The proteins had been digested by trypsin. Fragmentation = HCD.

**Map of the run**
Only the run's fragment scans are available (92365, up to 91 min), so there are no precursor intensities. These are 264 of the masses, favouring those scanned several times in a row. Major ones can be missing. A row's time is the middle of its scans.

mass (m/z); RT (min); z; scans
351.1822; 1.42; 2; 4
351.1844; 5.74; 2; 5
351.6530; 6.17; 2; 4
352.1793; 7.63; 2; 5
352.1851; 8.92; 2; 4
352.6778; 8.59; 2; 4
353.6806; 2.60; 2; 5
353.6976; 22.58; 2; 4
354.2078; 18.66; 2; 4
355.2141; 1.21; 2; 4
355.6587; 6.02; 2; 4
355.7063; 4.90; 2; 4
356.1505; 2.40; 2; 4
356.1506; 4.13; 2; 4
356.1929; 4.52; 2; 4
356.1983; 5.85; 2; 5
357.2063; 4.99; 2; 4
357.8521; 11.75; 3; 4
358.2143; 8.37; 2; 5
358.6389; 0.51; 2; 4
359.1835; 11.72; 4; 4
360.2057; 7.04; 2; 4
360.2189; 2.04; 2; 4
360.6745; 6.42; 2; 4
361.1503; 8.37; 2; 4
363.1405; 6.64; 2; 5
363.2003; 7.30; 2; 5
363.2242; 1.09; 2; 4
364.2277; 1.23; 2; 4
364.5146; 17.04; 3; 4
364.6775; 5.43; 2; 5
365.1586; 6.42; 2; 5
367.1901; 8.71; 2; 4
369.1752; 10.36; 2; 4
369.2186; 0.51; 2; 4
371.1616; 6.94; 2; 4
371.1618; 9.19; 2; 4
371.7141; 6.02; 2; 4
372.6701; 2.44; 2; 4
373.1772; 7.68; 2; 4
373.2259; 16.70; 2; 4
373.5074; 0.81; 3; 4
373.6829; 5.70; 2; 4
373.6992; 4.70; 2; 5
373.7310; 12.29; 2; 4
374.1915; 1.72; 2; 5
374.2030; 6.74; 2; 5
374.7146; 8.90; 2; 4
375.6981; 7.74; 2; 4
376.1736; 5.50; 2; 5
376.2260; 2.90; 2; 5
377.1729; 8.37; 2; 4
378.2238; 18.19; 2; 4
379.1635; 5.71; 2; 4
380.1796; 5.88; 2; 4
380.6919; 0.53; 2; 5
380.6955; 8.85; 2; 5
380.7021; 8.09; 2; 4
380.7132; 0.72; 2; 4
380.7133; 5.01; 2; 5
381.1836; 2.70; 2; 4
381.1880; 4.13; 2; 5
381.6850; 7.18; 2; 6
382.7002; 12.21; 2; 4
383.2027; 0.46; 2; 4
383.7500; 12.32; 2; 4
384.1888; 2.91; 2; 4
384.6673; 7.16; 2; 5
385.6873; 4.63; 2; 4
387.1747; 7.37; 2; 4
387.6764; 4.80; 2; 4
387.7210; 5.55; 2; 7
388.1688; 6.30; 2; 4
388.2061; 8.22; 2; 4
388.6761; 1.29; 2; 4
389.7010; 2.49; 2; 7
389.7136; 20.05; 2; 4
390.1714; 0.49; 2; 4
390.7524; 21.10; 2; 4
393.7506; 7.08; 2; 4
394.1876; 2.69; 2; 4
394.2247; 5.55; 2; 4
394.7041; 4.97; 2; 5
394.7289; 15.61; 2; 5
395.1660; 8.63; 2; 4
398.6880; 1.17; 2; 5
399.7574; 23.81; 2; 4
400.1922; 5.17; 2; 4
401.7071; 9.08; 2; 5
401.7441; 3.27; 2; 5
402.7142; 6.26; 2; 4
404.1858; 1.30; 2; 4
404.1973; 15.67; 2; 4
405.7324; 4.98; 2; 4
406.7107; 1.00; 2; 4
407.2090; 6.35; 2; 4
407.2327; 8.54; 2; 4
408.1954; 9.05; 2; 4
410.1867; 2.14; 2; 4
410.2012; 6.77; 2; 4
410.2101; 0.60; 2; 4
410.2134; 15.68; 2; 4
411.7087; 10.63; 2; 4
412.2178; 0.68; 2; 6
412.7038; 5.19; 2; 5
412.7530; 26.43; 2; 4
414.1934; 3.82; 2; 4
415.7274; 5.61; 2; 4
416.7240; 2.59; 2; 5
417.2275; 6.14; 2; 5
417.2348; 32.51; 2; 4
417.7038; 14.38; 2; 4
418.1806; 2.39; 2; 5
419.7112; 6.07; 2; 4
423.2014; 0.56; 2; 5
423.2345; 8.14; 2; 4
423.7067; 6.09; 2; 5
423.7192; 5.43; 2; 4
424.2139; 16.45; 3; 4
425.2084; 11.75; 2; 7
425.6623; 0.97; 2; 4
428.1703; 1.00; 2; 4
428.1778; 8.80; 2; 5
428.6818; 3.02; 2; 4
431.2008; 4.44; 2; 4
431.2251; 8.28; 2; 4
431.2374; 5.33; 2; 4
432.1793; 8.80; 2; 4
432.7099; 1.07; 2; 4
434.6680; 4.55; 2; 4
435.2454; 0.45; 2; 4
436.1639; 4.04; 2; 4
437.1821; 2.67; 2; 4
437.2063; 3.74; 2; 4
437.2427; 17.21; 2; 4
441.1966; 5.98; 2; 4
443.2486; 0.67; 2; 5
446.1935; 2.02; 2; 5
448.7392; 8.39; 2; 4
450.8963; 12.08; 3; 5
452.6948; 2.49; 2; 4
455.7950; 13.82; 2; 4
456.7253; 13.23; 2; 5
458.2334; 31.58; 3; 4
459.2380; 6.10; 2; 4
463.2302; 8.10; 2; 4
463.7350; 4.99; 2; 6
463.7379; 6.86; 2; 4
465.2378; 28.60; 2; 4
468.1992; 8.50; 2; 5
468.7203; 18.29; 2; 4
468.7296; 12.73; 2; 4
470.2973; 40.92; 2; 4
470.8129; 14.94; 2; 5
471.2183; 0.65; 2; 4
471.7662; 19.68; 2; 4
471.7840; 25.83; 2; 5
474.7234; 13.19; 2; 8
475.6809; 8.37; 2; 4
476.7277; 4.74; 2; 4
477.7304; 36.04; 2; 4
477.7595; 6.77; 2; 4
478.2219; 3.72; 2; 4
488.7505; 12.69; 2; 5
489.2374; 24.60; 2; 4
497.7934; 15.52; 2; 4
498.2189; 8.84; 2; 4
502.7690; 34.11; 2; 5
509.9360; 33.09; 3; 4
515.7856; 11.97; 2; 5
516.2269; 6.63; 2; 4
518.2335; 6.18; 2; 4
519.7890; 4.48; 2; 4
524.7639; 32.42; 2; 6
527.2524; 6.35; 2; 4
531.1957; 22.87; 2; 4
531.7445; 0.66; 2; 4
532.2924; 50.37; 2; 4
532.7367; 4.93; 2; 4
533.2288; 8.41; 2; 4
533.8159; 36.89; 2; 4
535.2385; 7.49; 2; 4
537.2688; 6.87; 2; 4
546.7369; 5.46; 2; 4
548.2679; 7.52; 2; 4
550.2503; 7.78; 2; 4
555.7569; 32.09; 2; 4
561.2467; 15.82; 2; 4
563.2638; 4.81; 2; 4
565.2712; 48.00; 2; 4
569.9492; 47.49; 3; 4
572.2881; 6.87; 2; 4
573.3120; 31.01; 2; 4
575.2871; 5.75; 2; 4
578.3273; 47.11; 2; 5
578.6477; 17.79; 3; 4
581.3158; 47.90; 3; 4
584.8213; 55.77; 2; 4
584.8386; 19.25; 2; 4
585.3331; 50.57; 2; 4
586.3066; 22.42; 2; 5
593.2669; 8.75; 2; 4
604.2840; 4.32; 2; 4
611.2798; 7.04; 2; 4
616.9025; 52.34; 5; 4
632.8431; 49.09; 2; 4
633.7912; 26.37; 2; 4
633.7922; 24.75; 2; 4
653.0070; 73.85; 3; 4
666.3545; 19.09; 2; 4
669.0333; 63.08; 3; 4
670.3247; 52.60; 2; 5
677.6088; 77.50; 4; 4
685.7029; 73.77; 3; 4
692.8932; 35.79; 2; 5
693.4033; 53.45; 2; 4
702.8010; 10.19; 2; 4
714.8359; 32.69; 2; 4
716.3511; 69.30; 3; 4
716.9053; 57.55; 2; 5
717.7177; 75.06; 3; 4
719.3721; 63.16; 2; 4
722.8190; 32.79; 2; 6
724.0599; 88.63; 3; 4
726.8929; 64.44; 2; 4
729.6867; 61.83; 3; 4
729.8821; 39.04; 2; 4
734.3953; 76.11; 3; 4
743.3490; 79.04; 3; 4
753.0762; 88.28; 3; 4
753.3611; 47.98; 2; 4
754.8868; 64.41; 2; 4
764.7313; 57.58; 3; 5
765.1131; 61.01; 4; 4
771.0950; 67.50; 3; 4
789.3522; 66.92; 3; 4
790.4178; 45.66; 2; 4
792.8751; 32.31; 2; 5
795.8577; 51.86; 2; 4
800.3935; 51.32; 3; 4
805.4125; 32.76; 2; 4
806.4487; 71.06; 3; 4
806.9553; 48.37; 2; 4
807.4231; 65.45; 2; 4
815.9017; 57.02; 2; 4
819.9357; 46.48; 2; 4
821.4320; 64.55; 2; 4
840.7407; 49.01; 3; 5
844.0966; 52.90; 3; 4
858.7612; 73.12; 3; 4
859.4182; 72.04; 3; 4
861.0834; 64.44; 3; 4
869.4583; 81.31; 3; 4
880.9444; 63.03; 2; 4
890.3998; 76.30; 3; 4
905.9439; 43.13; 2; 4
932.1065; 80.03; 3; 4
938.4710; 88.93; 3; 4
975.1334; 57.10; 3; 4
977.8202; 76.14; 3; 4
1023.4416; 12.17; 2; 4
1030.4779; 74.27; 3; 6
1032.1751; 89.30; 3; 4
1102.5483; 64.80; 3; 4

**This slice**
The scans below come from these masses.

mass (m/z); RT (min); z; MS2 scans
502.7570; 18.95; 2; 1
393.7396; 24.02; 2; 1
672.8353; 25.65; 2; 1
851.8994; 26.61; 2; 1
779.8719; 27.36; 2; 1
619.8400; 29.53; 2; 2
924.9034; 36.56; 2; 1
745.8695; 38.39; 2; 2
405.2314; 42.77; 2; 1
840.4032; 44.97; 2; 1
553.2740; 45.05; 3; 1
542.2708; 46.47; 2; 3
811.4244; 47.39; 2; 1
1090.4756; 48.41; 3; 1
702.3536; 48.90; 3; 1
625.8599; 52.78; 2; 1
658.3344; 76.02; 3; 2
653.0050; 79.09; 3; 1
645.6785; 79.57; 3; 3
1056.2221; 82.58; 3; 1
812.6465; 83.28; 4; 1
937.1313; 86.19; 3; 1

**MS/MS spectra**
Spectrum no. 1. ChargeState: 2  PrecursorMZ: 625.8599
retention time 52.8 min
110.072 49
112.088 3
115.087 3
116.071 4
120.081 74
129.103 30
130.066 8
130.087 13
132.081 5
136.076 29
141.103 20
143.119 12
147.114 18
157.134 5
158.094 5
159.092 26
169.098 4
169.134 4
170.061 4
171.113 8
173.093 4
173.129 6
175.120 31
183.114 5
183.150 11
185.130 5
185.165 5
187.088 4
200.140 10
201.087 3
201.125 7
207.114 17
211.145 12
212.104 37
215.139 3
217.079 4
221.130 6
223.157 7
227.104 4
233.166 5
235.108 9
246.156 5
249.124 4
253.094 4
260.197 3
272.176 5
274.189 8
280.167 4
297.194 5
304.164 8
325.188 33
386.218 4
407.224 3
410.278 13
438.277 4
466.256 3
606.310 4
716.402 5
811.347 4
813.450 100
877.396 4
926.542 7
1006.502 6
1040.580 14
Interpretation: LPNIPALEEVR
Posterior probability: 99%
Runners-up: nothing close
Interpreted peaks: 112.088 = imm R-NH3, 158.094 = y1-NH3, 175.120 = y1, 183.150 = a2, 211.145 = b2, 274.189 = y2, 297.194 = a3, 325.188 = b3, 410.278 = a4, 438.277 = b4, 716.402 = y6, 813.450 = y7, 926.542 = y8, 1040.580 = y9

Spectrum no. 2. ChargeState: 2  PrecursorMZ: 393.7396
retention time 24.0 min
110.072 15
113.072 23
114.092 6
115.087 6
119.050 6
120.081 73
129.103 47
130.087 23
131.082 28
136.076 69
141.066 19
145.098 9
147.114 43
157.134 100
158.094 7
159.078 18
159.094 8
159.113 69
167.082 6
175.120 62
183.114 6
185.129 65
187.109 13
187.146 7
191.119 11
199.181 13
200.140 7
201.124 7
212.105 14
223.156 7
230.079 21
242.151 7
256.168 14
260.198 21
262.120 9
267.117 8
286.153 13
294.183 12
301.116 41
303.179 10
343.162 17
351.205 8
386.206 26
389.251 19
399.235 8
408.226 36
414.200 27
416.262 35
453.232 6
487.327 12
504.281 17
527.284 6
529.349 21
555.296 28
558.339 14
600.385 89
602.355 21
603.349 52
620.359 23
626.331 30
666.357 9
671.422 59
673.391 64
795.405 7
Interpretation: IADNIIK
Posterior probability: 90%
Runners-up: nothing close
Interpreted peaks: 129.103 = y1-H2O, 130.087 = y1-NH3, 147.114 = y1, 157.134 = a2, 185.129 = b2, 260.198 = y2, 301.116 = int. ADN, 343.162 = int. DNI, 386.206 = a4, 414.200 = b4, 487.327 = y4, 527.284 = b5, 602.355 = y5, 673.391 = y6

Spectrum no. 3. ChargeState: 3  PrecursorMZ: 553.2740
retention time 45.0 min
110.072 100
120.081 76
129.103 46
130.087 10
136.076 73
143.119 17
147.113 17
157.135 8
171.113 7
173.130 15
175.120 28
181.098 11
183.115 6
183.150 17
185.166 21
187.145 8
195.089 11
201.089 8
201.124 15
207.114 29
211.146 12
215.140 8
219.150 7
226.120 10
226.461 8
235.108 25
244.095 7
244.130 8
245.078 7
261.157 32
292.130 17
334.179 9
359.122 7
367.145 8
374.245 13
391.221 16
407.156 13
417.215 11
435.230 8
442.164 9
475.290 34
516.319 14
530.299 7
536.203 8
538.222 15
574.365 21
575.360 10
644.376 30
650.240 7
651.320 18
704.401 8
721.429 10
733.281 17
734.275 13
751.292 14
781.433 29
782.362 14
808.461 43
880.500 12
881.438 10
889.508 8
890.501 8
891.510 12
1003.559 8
Interpretation: YQDENTVSFVTLNK
Posterior probability: 99%
Runners-up: nothing close
Interpreted peaks: 120.081 = imm F, 129.103 = y1-H2O, 130.087 = y1-NH3, 136.076 = imm Y, 147.113 = y1, 244.130 = y2-NH3, 261.157 = y2, 292.130 = b2, 334.179 = int. VSF, 359.122 = int. DEN, 374.245 = y3, 407.156 = b3, 475.290 = y4, 536.203 = b4, 574.365 = y5, 650.240 = b5, 704.401 = y6-NH3, 721.429 = y6, 733.281 = b6-H2O, 734.275 = b6-NH3, 751.292 = b6, 808.461 = y7, 889.508 = y8-H2O, 890.501 = y8-NH3

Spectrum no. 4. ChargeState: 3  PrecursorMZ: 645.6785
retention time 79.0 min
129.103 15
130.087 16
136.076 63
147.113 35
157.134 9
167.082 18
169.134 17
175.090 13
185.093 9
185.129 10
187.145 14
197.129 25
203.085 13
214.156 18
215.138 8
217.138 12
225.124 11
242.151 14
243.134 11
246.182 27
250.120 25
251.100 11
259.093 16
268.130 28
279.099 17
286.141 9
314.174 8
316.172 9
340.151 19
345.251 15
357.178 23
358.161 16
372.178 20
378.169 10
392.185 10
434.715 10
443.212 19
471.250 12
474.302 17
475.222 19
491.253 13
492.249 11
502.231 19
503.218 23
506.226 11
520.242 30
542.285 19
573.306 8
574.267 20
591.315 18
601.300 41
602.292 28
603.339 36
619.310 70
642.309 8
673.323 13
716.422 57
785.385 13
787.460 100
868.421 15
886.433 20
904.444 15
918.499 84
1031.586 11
Interpretation: QLDYVPSTIMALEEVVK
Posterior probability: 99%
Runners-up: nothing close
Interpreted peaks: 129.103 = y1-H2O, 130.087 = y1-NH3, 136.076 = imm Y, 147.113 = y1, 157.134 = int. AL-CO, 167.082 = int. PS-H2O, 169.134 = int. VP-CO, 175.090 = int. MA-CO, 185.093 = int. PS, 185.129 = int. AL, 187.145 = int. TI-CO, 197.129 = int. VP, 203.085 = int. MA, 214.156 = a2, 215.138 = int. TI, 225.124 = b2-NH3, 242.151 = b2, 243.134 = int. LE, 246.182 = y2, 259.093 = int. EE, 268.130 = int. PST-H2O, 279.099 = int. DY, 286.141 = int. PST, 314.174 = int. ALE, 316.172 = int. IMA, 340.151 = b3-NH3, 345.251 = y3, 357.178 = b3, 358.161 = int. EEV, 372.178 = int. LEE, 378.169 = int. DYV, 392.185 = int. LDY, 471.250 = int. LEEV, 475.222 = int. DYVP, 491.253 = int. LDYV, 492.249 = a4, 502.231 = b4-H2O, 503.218 = b4-NH3, 520.242 = b4, 591.315 = a5, 601.300 = b5-H2O, 603.339 = y5, 619.310 = b5, 716.422 = y6, 785.385 = b7-H2O, 787.460 = y7, 886.433 = b8-H2O, 904.444 = b8, 918.499 = y8, 1031.586 = y9

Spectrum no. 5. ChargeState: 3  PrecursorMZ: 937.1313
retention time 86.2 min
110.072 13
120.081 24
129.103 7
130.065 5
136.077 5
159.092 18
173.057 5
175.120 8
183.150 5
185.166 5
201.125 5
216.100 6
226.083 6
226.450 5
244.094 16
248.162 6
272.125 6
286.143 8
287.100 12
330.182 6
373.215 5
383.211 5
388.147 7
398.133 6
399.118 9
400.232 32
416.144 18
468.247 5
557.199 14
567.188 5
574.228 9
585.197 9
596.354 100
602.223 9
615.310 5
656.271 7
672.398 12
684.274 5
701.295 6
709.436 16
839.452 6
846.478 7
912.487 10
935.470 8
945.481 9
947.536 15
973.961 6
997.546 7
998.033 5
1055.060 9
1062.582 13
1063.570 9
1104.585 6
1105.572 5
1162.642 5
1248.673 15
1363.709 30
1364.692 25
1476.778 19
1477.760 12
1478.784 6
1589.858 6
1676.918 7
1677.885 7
Interpretation: GDNEWVDGIFSLIDSVDTHIPVPQR
Posterior probability: 99%
Runners-up: nothing close
Interpreted peaks: 110.072 = imm H, 120.081 = imm F, 159.092 = imm W, 173.057 = b2, 175.120 = y1, 201.125 = int. SL, 216.100 = int. NE-CO, 226.083 = int. NE-H2O, 244.094 = int. NE, 272.125 = int. VDG, 286.143 = int. DGI, 287.100 = b3, 383.211 = y3-NH3, 388.147 = a4, 398.133 = b4-H2O, 399.118 = b4-NH3, 400.232 = y3, 416.144 = b4, 574.228 = a5, 585.197 = b5-NH3, 596.354 = y5, 602.223 = b5, 684.274 = b6-NH3, 701.295 = b6, 709.436 = y6, 912.487 = y16(2+), 947.536 = y8, 997.546 = y18(2+), 1055.060 = y19(2+), 1062.582 = y9, 1104.585 = y20(2+), 1248.673 = y11, 1363.709 = y12, 1476.778 = y13, 1589.858 = y14, 1676.918 = y15

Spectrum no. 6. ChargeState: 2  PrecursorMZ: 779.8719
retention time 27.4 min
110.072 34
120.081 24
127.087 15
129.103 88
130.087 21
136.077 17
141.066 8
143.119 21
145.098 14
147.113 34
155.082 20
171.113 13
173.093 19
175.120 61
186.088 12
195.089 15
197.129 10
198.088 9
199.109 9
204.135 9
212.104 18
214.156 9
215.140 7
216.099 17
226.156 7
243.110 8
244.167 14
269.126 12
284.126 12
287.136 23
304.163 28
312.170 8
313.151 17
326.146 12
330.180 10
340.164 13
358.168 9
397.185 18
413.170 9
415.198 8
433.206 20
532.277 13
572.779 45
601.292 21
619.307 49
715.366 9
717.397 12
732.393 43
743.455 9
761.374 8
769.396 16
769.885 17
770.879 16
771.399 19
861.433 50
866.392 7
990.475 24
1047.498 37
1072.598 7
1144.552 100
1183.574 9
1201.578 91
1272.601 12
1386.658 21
Interpretation: ATGGAGPGEELSVEER
Posterior probability: 99%
Runners-up: nothing close
Interpreted peaks: 145.098 = a2, 155.082 = b2-H2O, 173.093 = b2, 175.120 = y1, 186.088 = int. GGA, 198.088 = int. TGG-H2O, 212.104 = b3-H2O, 216.099 = int. TGG, 243.110 = int. GGAG, 269.126 = b4-H2O, 284.126 = int. PGE, 287.136 = b4, 304.163 = y2, 340.164 = b5-H2O, 397.185 = b6-H2O, 413.170 = int. PGEE, 415.198 = b6, 433.206 = y3, 532.277 = y4, 572.779 = y10(2+), 601.292 = y11(2+), 619.307 = y5, 715.366 = y6-NH3, 732.393 = y6, 861.433 = y7, 990.475 = y8, 1047.498 = y9, 1144.552 = y10, 1183.574 = y11-H2O, 1201.578 = y11, 1272.601 = y12, 1386.658 = y14

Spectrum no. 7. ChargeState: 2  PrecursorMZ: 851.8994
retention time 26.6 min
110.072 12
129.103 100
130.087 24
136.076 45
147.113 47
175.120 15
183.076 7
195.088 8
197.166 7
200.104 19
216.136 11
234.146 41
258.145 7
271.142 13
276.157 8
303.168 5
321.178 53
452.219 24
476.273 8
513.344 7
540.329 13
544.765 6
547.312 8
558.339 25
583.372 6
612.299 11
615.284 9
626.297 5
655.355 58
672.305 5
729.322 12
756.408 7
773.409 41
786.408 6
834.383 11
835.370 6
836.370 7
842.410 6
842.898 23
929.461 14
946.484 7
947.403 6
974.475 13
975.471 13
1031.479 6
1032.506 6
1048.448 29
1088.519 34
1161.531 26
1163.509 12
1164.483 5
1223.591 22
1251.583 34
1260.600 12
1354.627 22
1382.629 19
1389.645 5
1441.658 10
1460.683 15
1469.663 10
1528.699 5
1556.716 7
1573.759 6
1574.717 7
Interpretation: AQALRDTSMGGYMSSK
Posterior probability: 99%
Runners-up: nothing close
Interpreted peaks: 129.103 = y1-H2O, 130.087 = y1-NH3, 136.076 = imm Y, 147.113 = y1, 183.076 = b2-NH3, 200.104 = b2, 216.136 = y2-H2O, 234.146 = y2, 271.142 = b3, 303.168 = y3-H2O, 321.178 = y3, 452.219 = y4, 540.329 = b5, 544.765 = b11(2+), 615.284 = y5, 626.297 = b12(2+), 655.355 = b6, 672.305 = y6, 729.322 = y7, 756.408 = b7, 842.898 = prec-H2O(2+), 946.484 = a9, 947.403 = y9, 974.475 = b9, 975.471 = b9 13C, 1048.448 = y10, 1088.519 = b11, 1223.591 = a12, 1251.583 = b12, 1354.627 = a13, 1382.629 = b13, 1441.658 = a14, 1469.663 = b14

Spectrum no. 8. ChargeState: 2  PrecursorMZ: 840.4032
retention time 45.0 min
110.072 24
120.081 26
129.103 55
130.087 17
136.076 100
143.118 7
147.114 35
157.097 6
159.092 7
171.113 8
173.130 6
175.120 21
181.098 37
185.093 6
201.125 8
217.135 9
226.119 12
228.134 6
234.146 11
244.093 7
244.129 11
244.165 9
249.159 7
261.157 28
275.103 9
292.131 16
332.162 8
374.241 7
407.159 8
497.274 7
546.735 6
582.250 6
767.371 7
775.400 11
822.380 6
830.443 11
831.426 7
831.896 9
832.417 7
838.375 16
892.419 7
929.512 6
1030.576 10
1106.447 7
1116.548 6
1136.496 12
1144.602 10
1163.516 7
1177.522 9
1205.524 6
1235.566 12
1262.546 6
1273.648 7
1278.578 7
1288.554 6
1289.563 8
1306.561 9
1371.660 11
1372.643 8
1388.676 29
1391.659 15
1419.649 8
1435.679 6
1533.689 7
Interpretation: none found

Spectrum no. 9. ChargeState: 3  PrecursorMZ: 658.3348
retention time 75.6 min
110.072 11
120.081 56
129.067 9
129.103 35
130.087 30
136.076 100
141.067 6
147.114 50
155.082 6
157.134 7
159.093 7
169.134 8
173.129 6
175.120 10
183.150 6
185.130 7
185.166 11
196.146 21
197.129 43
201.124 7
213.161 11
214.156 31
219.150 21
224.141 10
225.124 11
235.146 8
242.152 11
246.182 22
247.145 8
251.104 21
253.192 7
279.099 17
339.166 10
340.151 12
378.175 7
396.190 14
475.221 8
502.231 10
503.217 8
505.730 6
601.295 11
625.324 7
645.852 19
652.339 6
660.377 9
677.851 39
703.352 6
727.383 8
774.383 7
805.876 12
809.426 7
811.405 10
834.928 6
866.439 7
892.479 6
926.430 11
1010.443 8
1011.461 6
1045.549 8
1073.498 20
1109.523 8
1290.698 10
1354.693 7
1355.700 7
Compared with scan 4, this peptide measures about 37.97 Da heavier. Recurring here: that scan's b2, y1 and y2.
Interpretation: QLDYVPSTIM(ox)ALEEVVK and a sodium ion in place of a proton (+21.982 Da), position not fixed by the fragments
Posterior probability: 85%
Runners-up: nothing close
Interpreted peaks: 129.103 = y1-H2O, 130.087 = y1-NH3, 136.076 = imm Y, 147.114 = y1, 157.134 = int. AL-CO, 169.134 = int. VP-CO, 173.129 = y3(2+), 185.130 = int. AL, 197.129 = int. VP, 214.156 = a2, 224.141 = b2-H2O, 225.124 = b2-NH3, 242.152 = b2, 246.182 = y2, 251.104 = int. DY-CO, 279.099 = int. DY, 339.166 = b3-H2O, 340.151 = b3-NH3, 475.221 = int. DYVP, 502.231 = b4-H2O, 503.217 = b4-NH3, 601.295 = b5-H2O, 625.324 = y5, 645.852 = y12-CH4SO(2+), 652.339 = prec-H2O(3+), 677.851 = y12(2+), 727.383 = y13(2+), 866.439 = y15(2+), 892.479 = y8-CH4SO, 1290.698 = y12-CH4SO, 1354.693 = y12, 1355.700 = y12 13C

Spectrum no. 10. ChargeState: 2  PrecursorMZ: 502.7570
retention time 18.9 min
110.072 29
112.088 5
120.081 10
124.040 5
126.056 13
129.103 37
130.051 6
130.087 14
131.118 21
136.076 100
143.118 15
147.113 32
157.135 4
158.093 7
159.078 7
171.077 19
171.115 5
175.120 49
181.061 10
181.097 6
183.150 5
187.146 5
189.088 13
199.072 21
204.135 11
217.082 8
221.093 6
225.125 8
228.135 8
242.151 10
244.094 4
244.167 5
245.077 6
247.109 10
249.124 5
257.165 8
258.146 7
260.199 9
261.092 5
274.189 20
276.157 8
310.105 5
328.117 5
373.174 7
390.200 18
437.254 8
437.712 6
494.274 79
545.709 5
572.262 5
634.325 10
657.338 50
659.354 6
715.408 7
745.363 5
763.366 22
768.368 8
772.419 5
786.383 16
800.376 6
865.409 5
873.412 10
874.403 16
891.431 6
Interpretation: IQEMINEK
Posterior probability: 95%
Runners-up: nothing close
Interpreted peaks: 129.103 = y1-H2O, 130.087 = y1-NH3, 147.113 = y1, 225.125 = b2-NH3, 242.151 = b2, 258.146 = y2-H2O, 276.157 = y2, 373.174 = y3-NH3, 390.200 = y3, 634.325 = y5, 745.363 = y6-H2O, 763.366 = y6, 873.412 = y7-H2O, 874.403 = y7-NH3, 891.431 = y7
Likely also present: ESEYGYVR (2+, m/z 501.73): 175.120 = y1, 217.082 = b2, 274.189 = y2, 437.254 = y3, 494.274 = y4, 657.338 = y5, 786.383 = y6

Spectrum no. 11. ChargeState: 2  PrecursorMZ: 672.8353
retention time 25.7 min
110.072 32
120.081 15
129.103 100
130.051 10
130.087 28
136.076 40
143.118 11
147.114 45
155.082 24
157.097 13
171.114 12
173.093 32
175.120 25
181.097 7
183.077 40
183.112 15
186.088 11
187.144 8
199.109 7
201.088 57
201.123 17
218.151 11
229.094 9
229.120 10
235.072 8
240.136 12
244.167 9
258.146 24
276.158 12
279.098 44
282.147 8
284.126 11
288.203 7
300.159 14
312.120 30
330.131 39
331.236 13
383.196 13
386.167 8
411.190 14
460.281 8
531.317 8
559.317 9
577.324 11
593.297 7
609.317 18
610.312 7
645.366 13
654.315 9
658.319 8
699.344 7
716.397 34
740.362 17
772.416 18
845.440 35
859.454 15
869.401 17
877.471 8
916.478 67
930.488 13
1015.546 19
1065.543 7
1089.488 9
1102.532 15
Interpretation: EAEVAEANAELAK
Posterior probability: 99%
Runners-up: nothing close
Interpreted peaks: 129.103 = y1-H2O, 130.087 = y1-NH3, 143.118 = int. VA-CO, 147.114 = y1, 171.114 = int. VA, 173.093 = a2, 183.077 = b2-H2O, 186.088 = int. AN, 201.088 = b2, 201.123 = y2-NH3, 218.151 = y2, 229.120 = int. EV, 282.147 = int. AEV-H2O, 300.159 = int. AEV, 312.120 = b3-H2O, 330.131 = b3, 331.236 = y3, 386.167 = int. AEAN, 411.190 = b4-H2O, 460.281 = y4, 531.317 = y5, 645.366 = y6, 716.397 = y7, 845.440 = y8, 916.478 = y9, 1015.546 = y10

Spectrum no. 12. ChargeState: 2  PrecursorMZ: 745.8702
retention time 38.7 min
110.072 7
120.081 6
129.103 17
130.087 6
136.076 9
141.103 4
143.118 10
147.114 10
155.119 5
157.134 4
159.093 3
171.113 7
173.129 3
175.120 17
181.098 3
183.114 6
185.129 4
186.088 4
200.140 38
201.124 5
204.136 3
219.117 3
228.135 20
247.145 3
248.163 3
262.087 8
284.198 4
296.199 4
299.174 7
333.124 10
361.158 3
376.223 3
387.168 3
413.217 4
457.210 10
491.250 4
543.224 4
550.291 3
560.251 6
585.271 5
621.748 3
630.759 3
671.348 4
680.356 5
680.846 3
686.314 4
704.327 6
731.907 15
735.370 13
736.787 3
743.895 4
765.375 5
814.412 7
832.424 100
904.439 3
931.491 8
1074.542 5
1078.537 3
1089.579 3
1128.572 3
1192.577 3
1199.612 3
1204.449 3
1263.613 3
Interpretation: NIANM(ox)VPPFDQTK
Posterior probability: 99%
Runners-up: nothing close
Interpreted peaks: 120.081 = imm F, 129.103 = y1-H2O, 130.087 = y1-NH3, 147.114 = y1, 157.134 = int. IA-CO, 185.129 = int. IA, 186.088 = int. AN, 200.140 = a2, 228.135 = b2, 248.163 = y2, 262.087 = int. NM(ox), 299.174 = b3, 333.124 = int. ANM(ox), 361.158 = int. NM(ox)V, 376.223 = y3, 413.217 = b4, 457.210 = int. PPFD, 491.250 = y4, 543.224 = b5-NH3, 560.251 = b5, 585.271 = int. PPFDQ, 686.314 = int. PPFDQT, 735.370 = y6, 814.412 = y7-H2O, 832.424 = y7, 931.491 = y8, 1078.537 = y9, 1128.572 = y10-CH4SO, 1192.577 = y10, 1199.612 = y11-CH4SO, 1263.613 = y11

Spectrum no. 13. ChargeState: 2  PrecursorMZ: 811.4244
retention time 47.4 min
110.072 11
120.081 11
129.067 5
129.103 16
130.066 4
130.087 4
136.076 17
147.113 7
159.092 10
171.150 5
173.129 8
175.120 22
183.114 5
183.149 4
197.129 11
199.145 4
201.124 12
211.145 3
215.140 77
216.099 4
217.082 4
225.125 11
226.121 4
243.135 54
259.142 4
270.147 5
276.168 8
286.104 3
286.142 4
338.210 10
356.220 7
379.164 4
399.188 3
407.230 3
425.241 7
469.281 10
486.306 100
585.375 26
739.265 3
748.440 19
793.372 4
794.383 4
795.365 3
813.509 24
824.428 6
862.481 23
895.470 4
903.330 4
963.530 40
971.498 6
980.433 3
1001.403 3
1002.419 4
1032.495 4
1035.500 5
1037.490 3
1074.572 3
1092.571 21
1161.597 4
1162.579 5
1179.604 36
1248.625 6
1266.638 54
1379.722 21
Interpretation: EILSSETNYVPITR
Posterior probability: 99%
Runners-up: nothing close
Interpreted peaks: 136.076 = imm Y, 173.129 = int. LS-CO, 175.120 = y1, 183.114 = int. LS-H2O, 183.149 = int. PI-CO, 197.129 = int. VP, 201.124 = int. LS, 211.145 = int. PI, 215.140 = a2, 216.099 = int. TN, 217.082 = int. SE, 225.125 = b2-H2O, 243.135 = b2, 259.142 = y2-NH3, 276.168 = y2, 338.210 = b3-H2O, 356.220 = b3, 379.164 = int. TNY, 425.241 = b4-H2O, 469.281 = y4-NH3, 486.306 = y4, 585.375 = y5, 748.440 = y6, 862.481 = y7, 963.530 = y8, 1037.490 = b9, 1074.572 = y9-H2O, 1092.571 = y9, 1161.597 = y10-H2O, 1162.579 = y10-NH3, 1179.604 = y10, 1248.625 = y11-H2O, 1266.638 = y11, 1379.722 = y12

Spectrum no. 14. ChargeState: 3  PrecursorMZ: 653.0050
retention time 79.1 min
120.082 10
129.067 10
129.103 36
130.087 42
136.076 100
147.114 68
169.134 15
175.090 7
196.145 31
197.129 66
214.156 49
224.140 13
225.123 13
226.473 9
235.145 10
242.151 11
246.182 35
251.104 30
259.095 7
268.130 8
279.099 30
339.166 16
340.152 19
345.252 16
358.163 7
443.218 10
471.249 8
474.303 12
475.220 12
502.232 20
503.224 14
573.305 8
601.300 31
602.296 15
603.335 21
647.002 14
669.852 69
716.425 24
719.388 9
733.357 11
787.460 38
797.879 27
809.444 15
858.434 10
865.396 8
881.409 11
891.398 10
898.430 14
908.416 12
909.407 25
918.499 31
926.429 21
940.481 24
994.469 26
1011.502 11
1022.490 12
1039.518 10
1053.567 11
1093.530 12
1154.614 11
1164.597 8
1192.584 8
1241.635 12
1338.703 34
Interpretation: unknown

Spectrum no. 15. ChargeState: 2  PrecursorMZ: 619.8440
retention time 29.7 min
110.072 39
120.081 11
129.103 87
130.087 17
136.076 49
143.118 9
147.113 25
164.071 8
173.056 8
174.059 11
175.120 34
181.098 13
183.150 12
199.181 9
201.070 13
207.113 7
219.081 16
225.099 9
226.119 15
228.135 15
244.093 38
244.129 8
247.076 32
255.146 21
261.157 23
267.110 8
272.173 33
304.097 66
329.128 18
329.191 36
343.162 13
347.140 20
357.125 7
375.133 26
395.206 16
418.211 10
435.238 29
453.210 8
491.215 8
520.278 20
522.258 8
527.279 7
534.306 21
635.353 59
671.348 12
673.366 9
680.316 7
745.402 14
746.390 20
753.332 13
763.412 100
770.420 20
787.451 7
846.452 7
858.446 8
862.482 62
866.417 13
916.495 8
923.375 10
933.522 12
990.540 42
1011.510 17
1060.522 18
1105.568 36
Interpretation: KVTINYPFEK
Posterior probability: 90%
Runners-up: nothing close
Interpreted peaks: 120.081 = imm F, 129.103 = y1-H2O, 130.087 = y1-NH3, 136.076 = imm Y, 147.113 = y1, 520.278 = y4, 1011.510 = y8

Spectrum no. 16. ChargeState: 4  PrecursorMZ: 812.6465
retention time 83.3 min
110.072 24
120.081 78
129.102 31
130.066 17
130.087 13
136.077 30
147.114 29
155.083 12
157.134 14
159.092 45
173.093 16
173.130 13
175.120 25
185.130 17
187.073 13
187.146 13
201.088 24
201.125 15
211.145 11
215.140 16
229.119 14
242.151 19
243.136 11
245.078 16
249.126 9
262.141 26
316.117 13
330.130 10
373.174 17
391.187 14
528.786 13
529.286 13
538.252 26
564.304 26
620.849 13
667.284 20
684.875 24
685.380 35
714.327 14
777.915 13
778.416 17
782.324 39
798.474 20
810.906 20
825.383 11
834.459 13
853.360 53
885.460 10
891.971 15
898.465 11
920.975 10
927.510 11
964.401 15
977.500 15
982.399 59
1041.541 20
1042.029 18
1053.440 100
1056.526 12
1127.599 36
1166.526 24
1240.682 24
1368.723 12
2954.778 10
Interpretation: KKIEDAIEEAIQWLDGNQLAEADEFEDK
Posterior probability: 99%
Runners-up: nothing close
Interpreted peaks: 120.081 = imm F, 129.102 = b2(2+), 130.087 = y1-NH3, 147.114 = y1, 157.134 = int. AI-CO, 159.092 = imm W, 173.093 = int. EA-CO, 185.130 = int. AI, 187.073 = int. DA, 201.088 = int. EA, 201.125 = int. LD-CO, 215.140 = int. IE-CO, 229.119 = int. LD, 242.151 = int. IQ, 243.136 = int. IE, 245.078 = int. ED, 262.141 = y2, 316.117 = int. EDA, 330.130 = int. EEA, 373.174 = y3-H2O, 391.187 = y3, 528.786 = b9(2+), 529.286 = b9(2+) 13C, 538.252 = y4, 564.304 = b10(2+), 620.849 = b11(2+), 667.284 = y5, 684.875 = b12(2+), 685.380 = b6, 777.915 = b13(2+), 778.416 = b13(2+) 13C, 782.324 = y6, 798.474 = b7, 834.459 = b14(2+), 853.360 = y7, 891.971 = b15(2+), 927.510 = b8, 964.401 = y8-H2O, 977.500 = b17(2+), 982.399 = y8, 1041.541 = b18(2+), 1053.440 = y9, 1127.599 = b10, 1166.526 = y10, 1240.682 = b11, 1368.723 = b12

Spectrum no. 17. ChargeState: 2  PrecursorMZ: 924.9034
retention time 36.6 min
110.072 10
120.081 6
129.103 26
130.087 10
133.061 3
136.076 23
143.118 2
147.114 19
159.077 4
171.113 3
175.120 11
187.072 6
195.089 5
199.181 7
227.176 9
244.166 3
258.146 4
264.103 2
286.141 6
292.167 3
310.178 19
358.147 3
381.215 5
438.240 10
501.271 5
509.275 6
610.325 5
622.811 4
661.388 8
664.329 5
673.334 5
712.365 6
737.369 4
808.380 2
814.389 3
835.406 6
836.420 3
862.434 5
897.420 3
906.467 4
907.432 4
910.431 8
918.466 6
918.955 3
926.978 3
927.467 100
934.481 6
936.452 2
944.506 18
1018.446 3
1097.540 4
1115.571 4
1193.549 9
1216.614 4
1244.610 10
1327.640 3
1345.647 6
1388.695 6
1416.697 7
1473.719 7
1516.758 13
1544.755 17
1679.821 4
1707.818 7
Interpretation: IIHDNGGQVYMDGANMN
Posterior probability: 85%
Runners-up: nothing close
Interpreted peaks: 110.072 = imm H, 133.061 = y1, 136.076 = imm Y, 199.181 = a2, 227.176 = b2, 264.103 = y2, 835.406 = b8, 934.481 = b9, 1097.540 = b10

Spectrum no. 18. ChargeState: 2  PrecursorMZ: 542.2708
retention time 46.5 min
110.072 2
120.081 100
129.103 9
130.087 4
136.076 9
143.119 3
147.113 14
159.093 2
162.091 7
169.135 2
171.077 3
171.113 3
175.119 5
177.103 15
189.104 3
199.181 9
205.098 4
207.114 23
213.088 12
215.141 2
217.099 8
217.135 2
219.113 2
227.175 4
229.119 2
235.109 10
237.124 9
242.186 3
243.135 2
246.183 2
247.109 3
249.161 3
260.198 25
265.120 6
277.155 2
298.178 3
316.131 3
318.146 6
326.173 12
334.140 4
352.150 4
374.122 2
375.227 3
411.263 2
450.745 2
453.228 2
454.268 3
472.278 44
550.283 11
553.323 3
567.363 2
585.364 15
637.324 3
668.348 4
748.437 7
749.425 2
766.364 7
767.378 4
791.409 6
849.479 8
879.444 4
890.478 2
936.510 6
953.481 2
Interpretation: GFLEEDFVK
Posterior probability: 50%
Runners-up: GFIEEDFVK - 50%
Interpreted peaks (top candidate): 120.081 = imm F, 129.103 = y1-H2O, 130.087 = y1-NH3, 147.113 = y1, 177.103 = a2, 205.098 = b2, 246.183 = y2, 374.122 = int. EED, 637.324 = y5, 766.364 = y6, 879.444 = y7

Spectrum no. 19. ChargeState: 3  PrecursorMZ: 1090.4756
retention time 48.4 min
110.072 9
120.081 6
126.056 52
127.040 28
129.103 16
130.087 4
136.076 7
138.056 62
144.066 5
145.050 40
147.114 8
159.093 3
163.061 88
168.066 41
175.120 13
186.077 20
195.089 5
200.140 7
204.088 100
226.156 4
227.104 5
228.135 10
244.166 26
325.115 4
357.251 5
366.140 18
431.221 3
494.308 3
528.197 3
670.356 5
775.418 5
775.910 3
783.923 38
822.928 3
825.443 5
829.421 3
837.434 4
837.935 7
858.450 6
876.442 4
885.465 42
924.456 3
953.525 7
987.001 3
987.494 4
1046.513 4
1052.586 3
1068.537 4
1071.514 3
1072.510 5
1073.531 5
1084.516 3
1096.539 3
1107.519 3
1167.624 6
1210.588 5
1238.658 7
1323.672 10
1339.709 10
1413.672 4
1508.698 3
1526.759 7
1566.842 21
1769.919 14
Interpretation: N(HexNAc2Hex8)LTADVMQSLHIPK
Posterior probability: 90%
Runners-up: nothing close
Interpreted peaks: 110.072 = imm H, 129.103 = y1-H2O, 130.087 = y1-NH3, 138.056 = ox HexNAc fragment, 144.066 = ox HexNAc fragment, 147.114 = y1, 168.066 = ox HexNAc-2H2O, 186.077 = ox HexNAc-H2O, 200.140 = a2, 204.088 = ox HexNAc, 226.156 = y2-H2O, 228.135 = b2, 244.166 = y2, 357.251 = y3, 366.140 = ox HexHexNAc, 494.308 = y4, 528.197 = ox Hex2HexNAc, 670.356 = y12(2+), 783.923 = Y0(2+), 885.465 = Y1(2+), 953.525 = y8, 987.001 = Y2(2+), 987.494 = Y2(2+) 13C, 1052.586 = y9, 1073.531 = b10, 1167.624 = y10, 1210.588 = b11, 1238.658 = y11, 1323.672 = b12, 1339.709 = y12, 1566.842 = Y0, 1769.919 = Y1

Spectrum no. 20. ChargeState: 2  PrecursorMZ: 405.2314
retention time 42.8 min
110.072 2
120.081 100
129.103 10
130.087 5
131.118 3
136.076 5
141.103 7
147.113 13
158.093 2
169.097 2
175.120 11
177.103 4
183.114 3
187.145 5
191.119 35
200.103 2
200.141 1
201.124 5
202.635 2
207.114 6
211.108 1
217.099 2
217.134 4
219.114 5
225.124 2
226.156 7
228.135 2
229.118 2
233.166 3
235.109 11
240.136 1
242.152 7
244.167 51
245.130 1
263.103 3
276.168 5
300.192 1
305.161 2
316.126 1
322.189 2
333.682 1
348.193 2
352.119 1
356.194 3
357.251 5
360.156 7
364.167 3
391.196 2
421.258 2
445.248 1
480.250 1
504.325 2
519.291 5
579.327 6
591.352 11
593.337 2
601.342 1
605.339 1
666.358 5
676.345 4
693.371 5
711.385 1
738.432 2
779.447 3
Interpretation: AFSFLPK
Posterior probability: 99%
Runners-up: nothing close
Interpreted peaks: 120.081 = imm F, 129.103 = y1-H2O, 130.087 = y1-NH3, 147.113 = y1, 191.119 = a2, 207.114 = int. FS-CO, 217.099 = int. FS-H2O, 219.114 = b2, 226.156 = y2-H2O, 235.109 = int. FS, 244.167 = y2, 348.193 = int. SFL, 357.251 = y3, 445.248 = int. SFLP, 504.325 = y4, 591.352 = y5

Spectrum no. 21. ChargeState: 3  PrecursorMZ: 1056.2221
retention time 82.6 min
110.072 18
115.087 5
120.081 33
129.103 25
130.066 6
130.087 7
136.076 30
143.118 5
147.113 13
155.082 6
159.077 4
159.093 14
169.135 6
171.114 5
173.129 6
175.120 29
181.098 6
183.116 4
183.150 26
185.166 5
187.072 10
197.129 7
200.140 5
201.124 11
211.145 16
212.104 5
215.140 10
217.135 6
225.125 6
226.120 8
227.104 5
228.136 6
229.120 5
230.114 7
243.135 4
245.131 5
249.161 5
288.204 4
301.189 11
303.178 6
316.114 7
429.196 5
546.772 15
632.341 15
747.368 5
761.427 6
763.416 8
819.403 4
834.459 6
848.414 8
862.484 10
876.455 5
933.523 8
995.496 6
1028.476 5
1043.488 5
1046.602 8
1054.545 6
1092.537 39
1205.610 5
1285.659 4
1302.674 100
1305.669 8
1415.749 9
Interpretation: GEELNYLAPVHSITQVIPLPFTDSIEQR
Posterior probability: 99%
Runners-up: nothing close
Interpreted peaks: 110.072 = imm H, 120.081 = imm F, 136.076 = imm Y, 159.077 = a2, 169.135 = int. PV-CO, 173.129 = int. SI-CO, 175.120 = y1, 183.150 = int. IP-CO, 187.072 = b2, 197.129 = int. PV, 200.140 = int. LN-CO, 201.124 = int. SI, 211.145 = int. IP, 212.104 = int. TQ-H2O, 215.140 = int. IT, 217.135 = int. PF-CO, 225.125 = int. EL-H2O, 228.136 = int. LN, 230.114 = int. TQ, 243.135 = int. EL, 245.131 = int. PF, 303.178 = y2, 316.114 = b3, 429.196 = b4, 546.772 = y9(2+), 632.341 = y5, 747.368 = y6, 819.403 = b7, 848.414 = y7, 876.455 = b16(2+), 995.496 = y8, 1092.537 = y9, 1205.610 = y10, 1285.659 = y11-NH3, 1302.674 = y11, 1415.749 = y12

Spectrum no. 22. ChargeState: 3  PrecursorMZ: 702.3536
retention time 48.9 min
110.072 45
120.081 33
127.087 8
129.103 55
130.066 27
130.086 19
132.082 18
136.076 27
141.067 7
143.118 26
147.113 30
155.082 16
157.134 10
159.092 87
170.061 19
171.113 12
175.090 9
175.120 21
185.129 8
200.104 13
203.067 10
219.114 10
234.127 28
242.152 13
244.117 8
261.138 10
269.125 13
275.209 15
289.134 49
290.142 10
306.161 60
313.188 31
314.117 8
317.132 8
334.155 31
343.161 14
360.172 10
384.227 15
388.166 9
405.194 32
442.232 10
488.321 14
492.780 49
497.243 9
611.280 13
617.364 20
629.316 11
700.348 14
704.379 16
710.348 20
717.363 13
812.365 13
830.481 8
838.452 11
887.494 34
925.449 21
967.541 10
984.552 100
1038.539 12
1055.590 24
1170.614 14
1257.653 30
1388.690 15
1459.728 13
Interpretation: WFALQAMSDAPGNVENVKK
Posterior probability: 75%
Runners-up: nothing close
Interpreted peaks: 120.081 = imm F, 127.087 = int. PG-CO, 129.103 = y1-H2O, 130.086 = y1-NH3, 147.113 = y1, 155.082 = int. PG, 157.134 = int. AL-CO, 159.092 = imm W, 185.129 = int. AL, 200.104 = int. QA, 203.067 = int. SD, 219.114 = int. FA, 242.152 = int. LQ, 269.125 = int. PGN, 275.209 = y2, 306.161 = a2, 313.188 = int. ALQ, 334.155 = b2, 343.161 = int. NVE, 384.227 = int. ALQA, 405.194 = b3, 442.232 = int. VENV, 488.321 = y4, 492.780 = y9(2+), 611.280 = int. PGNVEN, 617.364 = y5, 700.348 = b6-NH3, 830.481 = y7, 887.494 = y8, 984.552 = y9, 1055.590 = y10, 1170.614 = y11, 1257.653 = y12, 1388.690 = y13, 1459.728 = y14

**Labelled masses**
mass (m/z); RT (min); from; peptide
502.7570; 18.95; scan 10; IQEMINEK
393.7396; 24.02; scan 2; IADNIIK
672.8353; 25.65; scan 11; EAEVAEANAELAK
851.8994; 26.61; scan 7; AQALRDTSMGGYMSSK
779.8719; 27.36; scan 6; ATGGAGPGEELSVEER
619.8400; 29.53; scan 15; KVTINYPFEK
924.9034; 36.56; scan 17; IIHDNGGQVYMDGANMN
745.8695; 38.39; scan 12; NIANM(ox)VPPFDQTK
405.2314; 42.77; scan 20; AFSFLPK
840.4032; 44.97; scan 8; unknown
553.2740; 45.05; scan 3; YQDENTVSFVTLNK
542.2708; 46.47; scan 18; GFLEEDFVK (I or L uncertain)
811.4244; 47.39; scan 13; EILSSETNYVPITR
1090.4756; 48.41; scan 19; N(HexNAc2Hex8)LTADVMQSLHIPK
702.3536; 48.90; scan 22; WFALQAMSDAPGNVENVKK (uncertain)
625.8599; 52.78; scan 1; LPNIPALEEVR
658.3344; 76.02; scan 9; QLDYVPSTIM(ox)ALEEVVK with a sodium ion in place of a proton (+21.982 Da); the site is not settled
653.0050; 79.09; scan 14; unknown
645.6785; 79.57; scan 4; QLDYVPSTIMALEEVVK
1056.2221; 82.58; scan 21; GEELNYLAPVHSITQVIPLPFTDSIEQR
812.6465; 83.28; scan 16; KKIEDAIEEAIQWLDGNQLAEADEFEDK
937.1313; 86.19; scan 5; GDNEWVDGIFSLIDSVDTHIPVPQR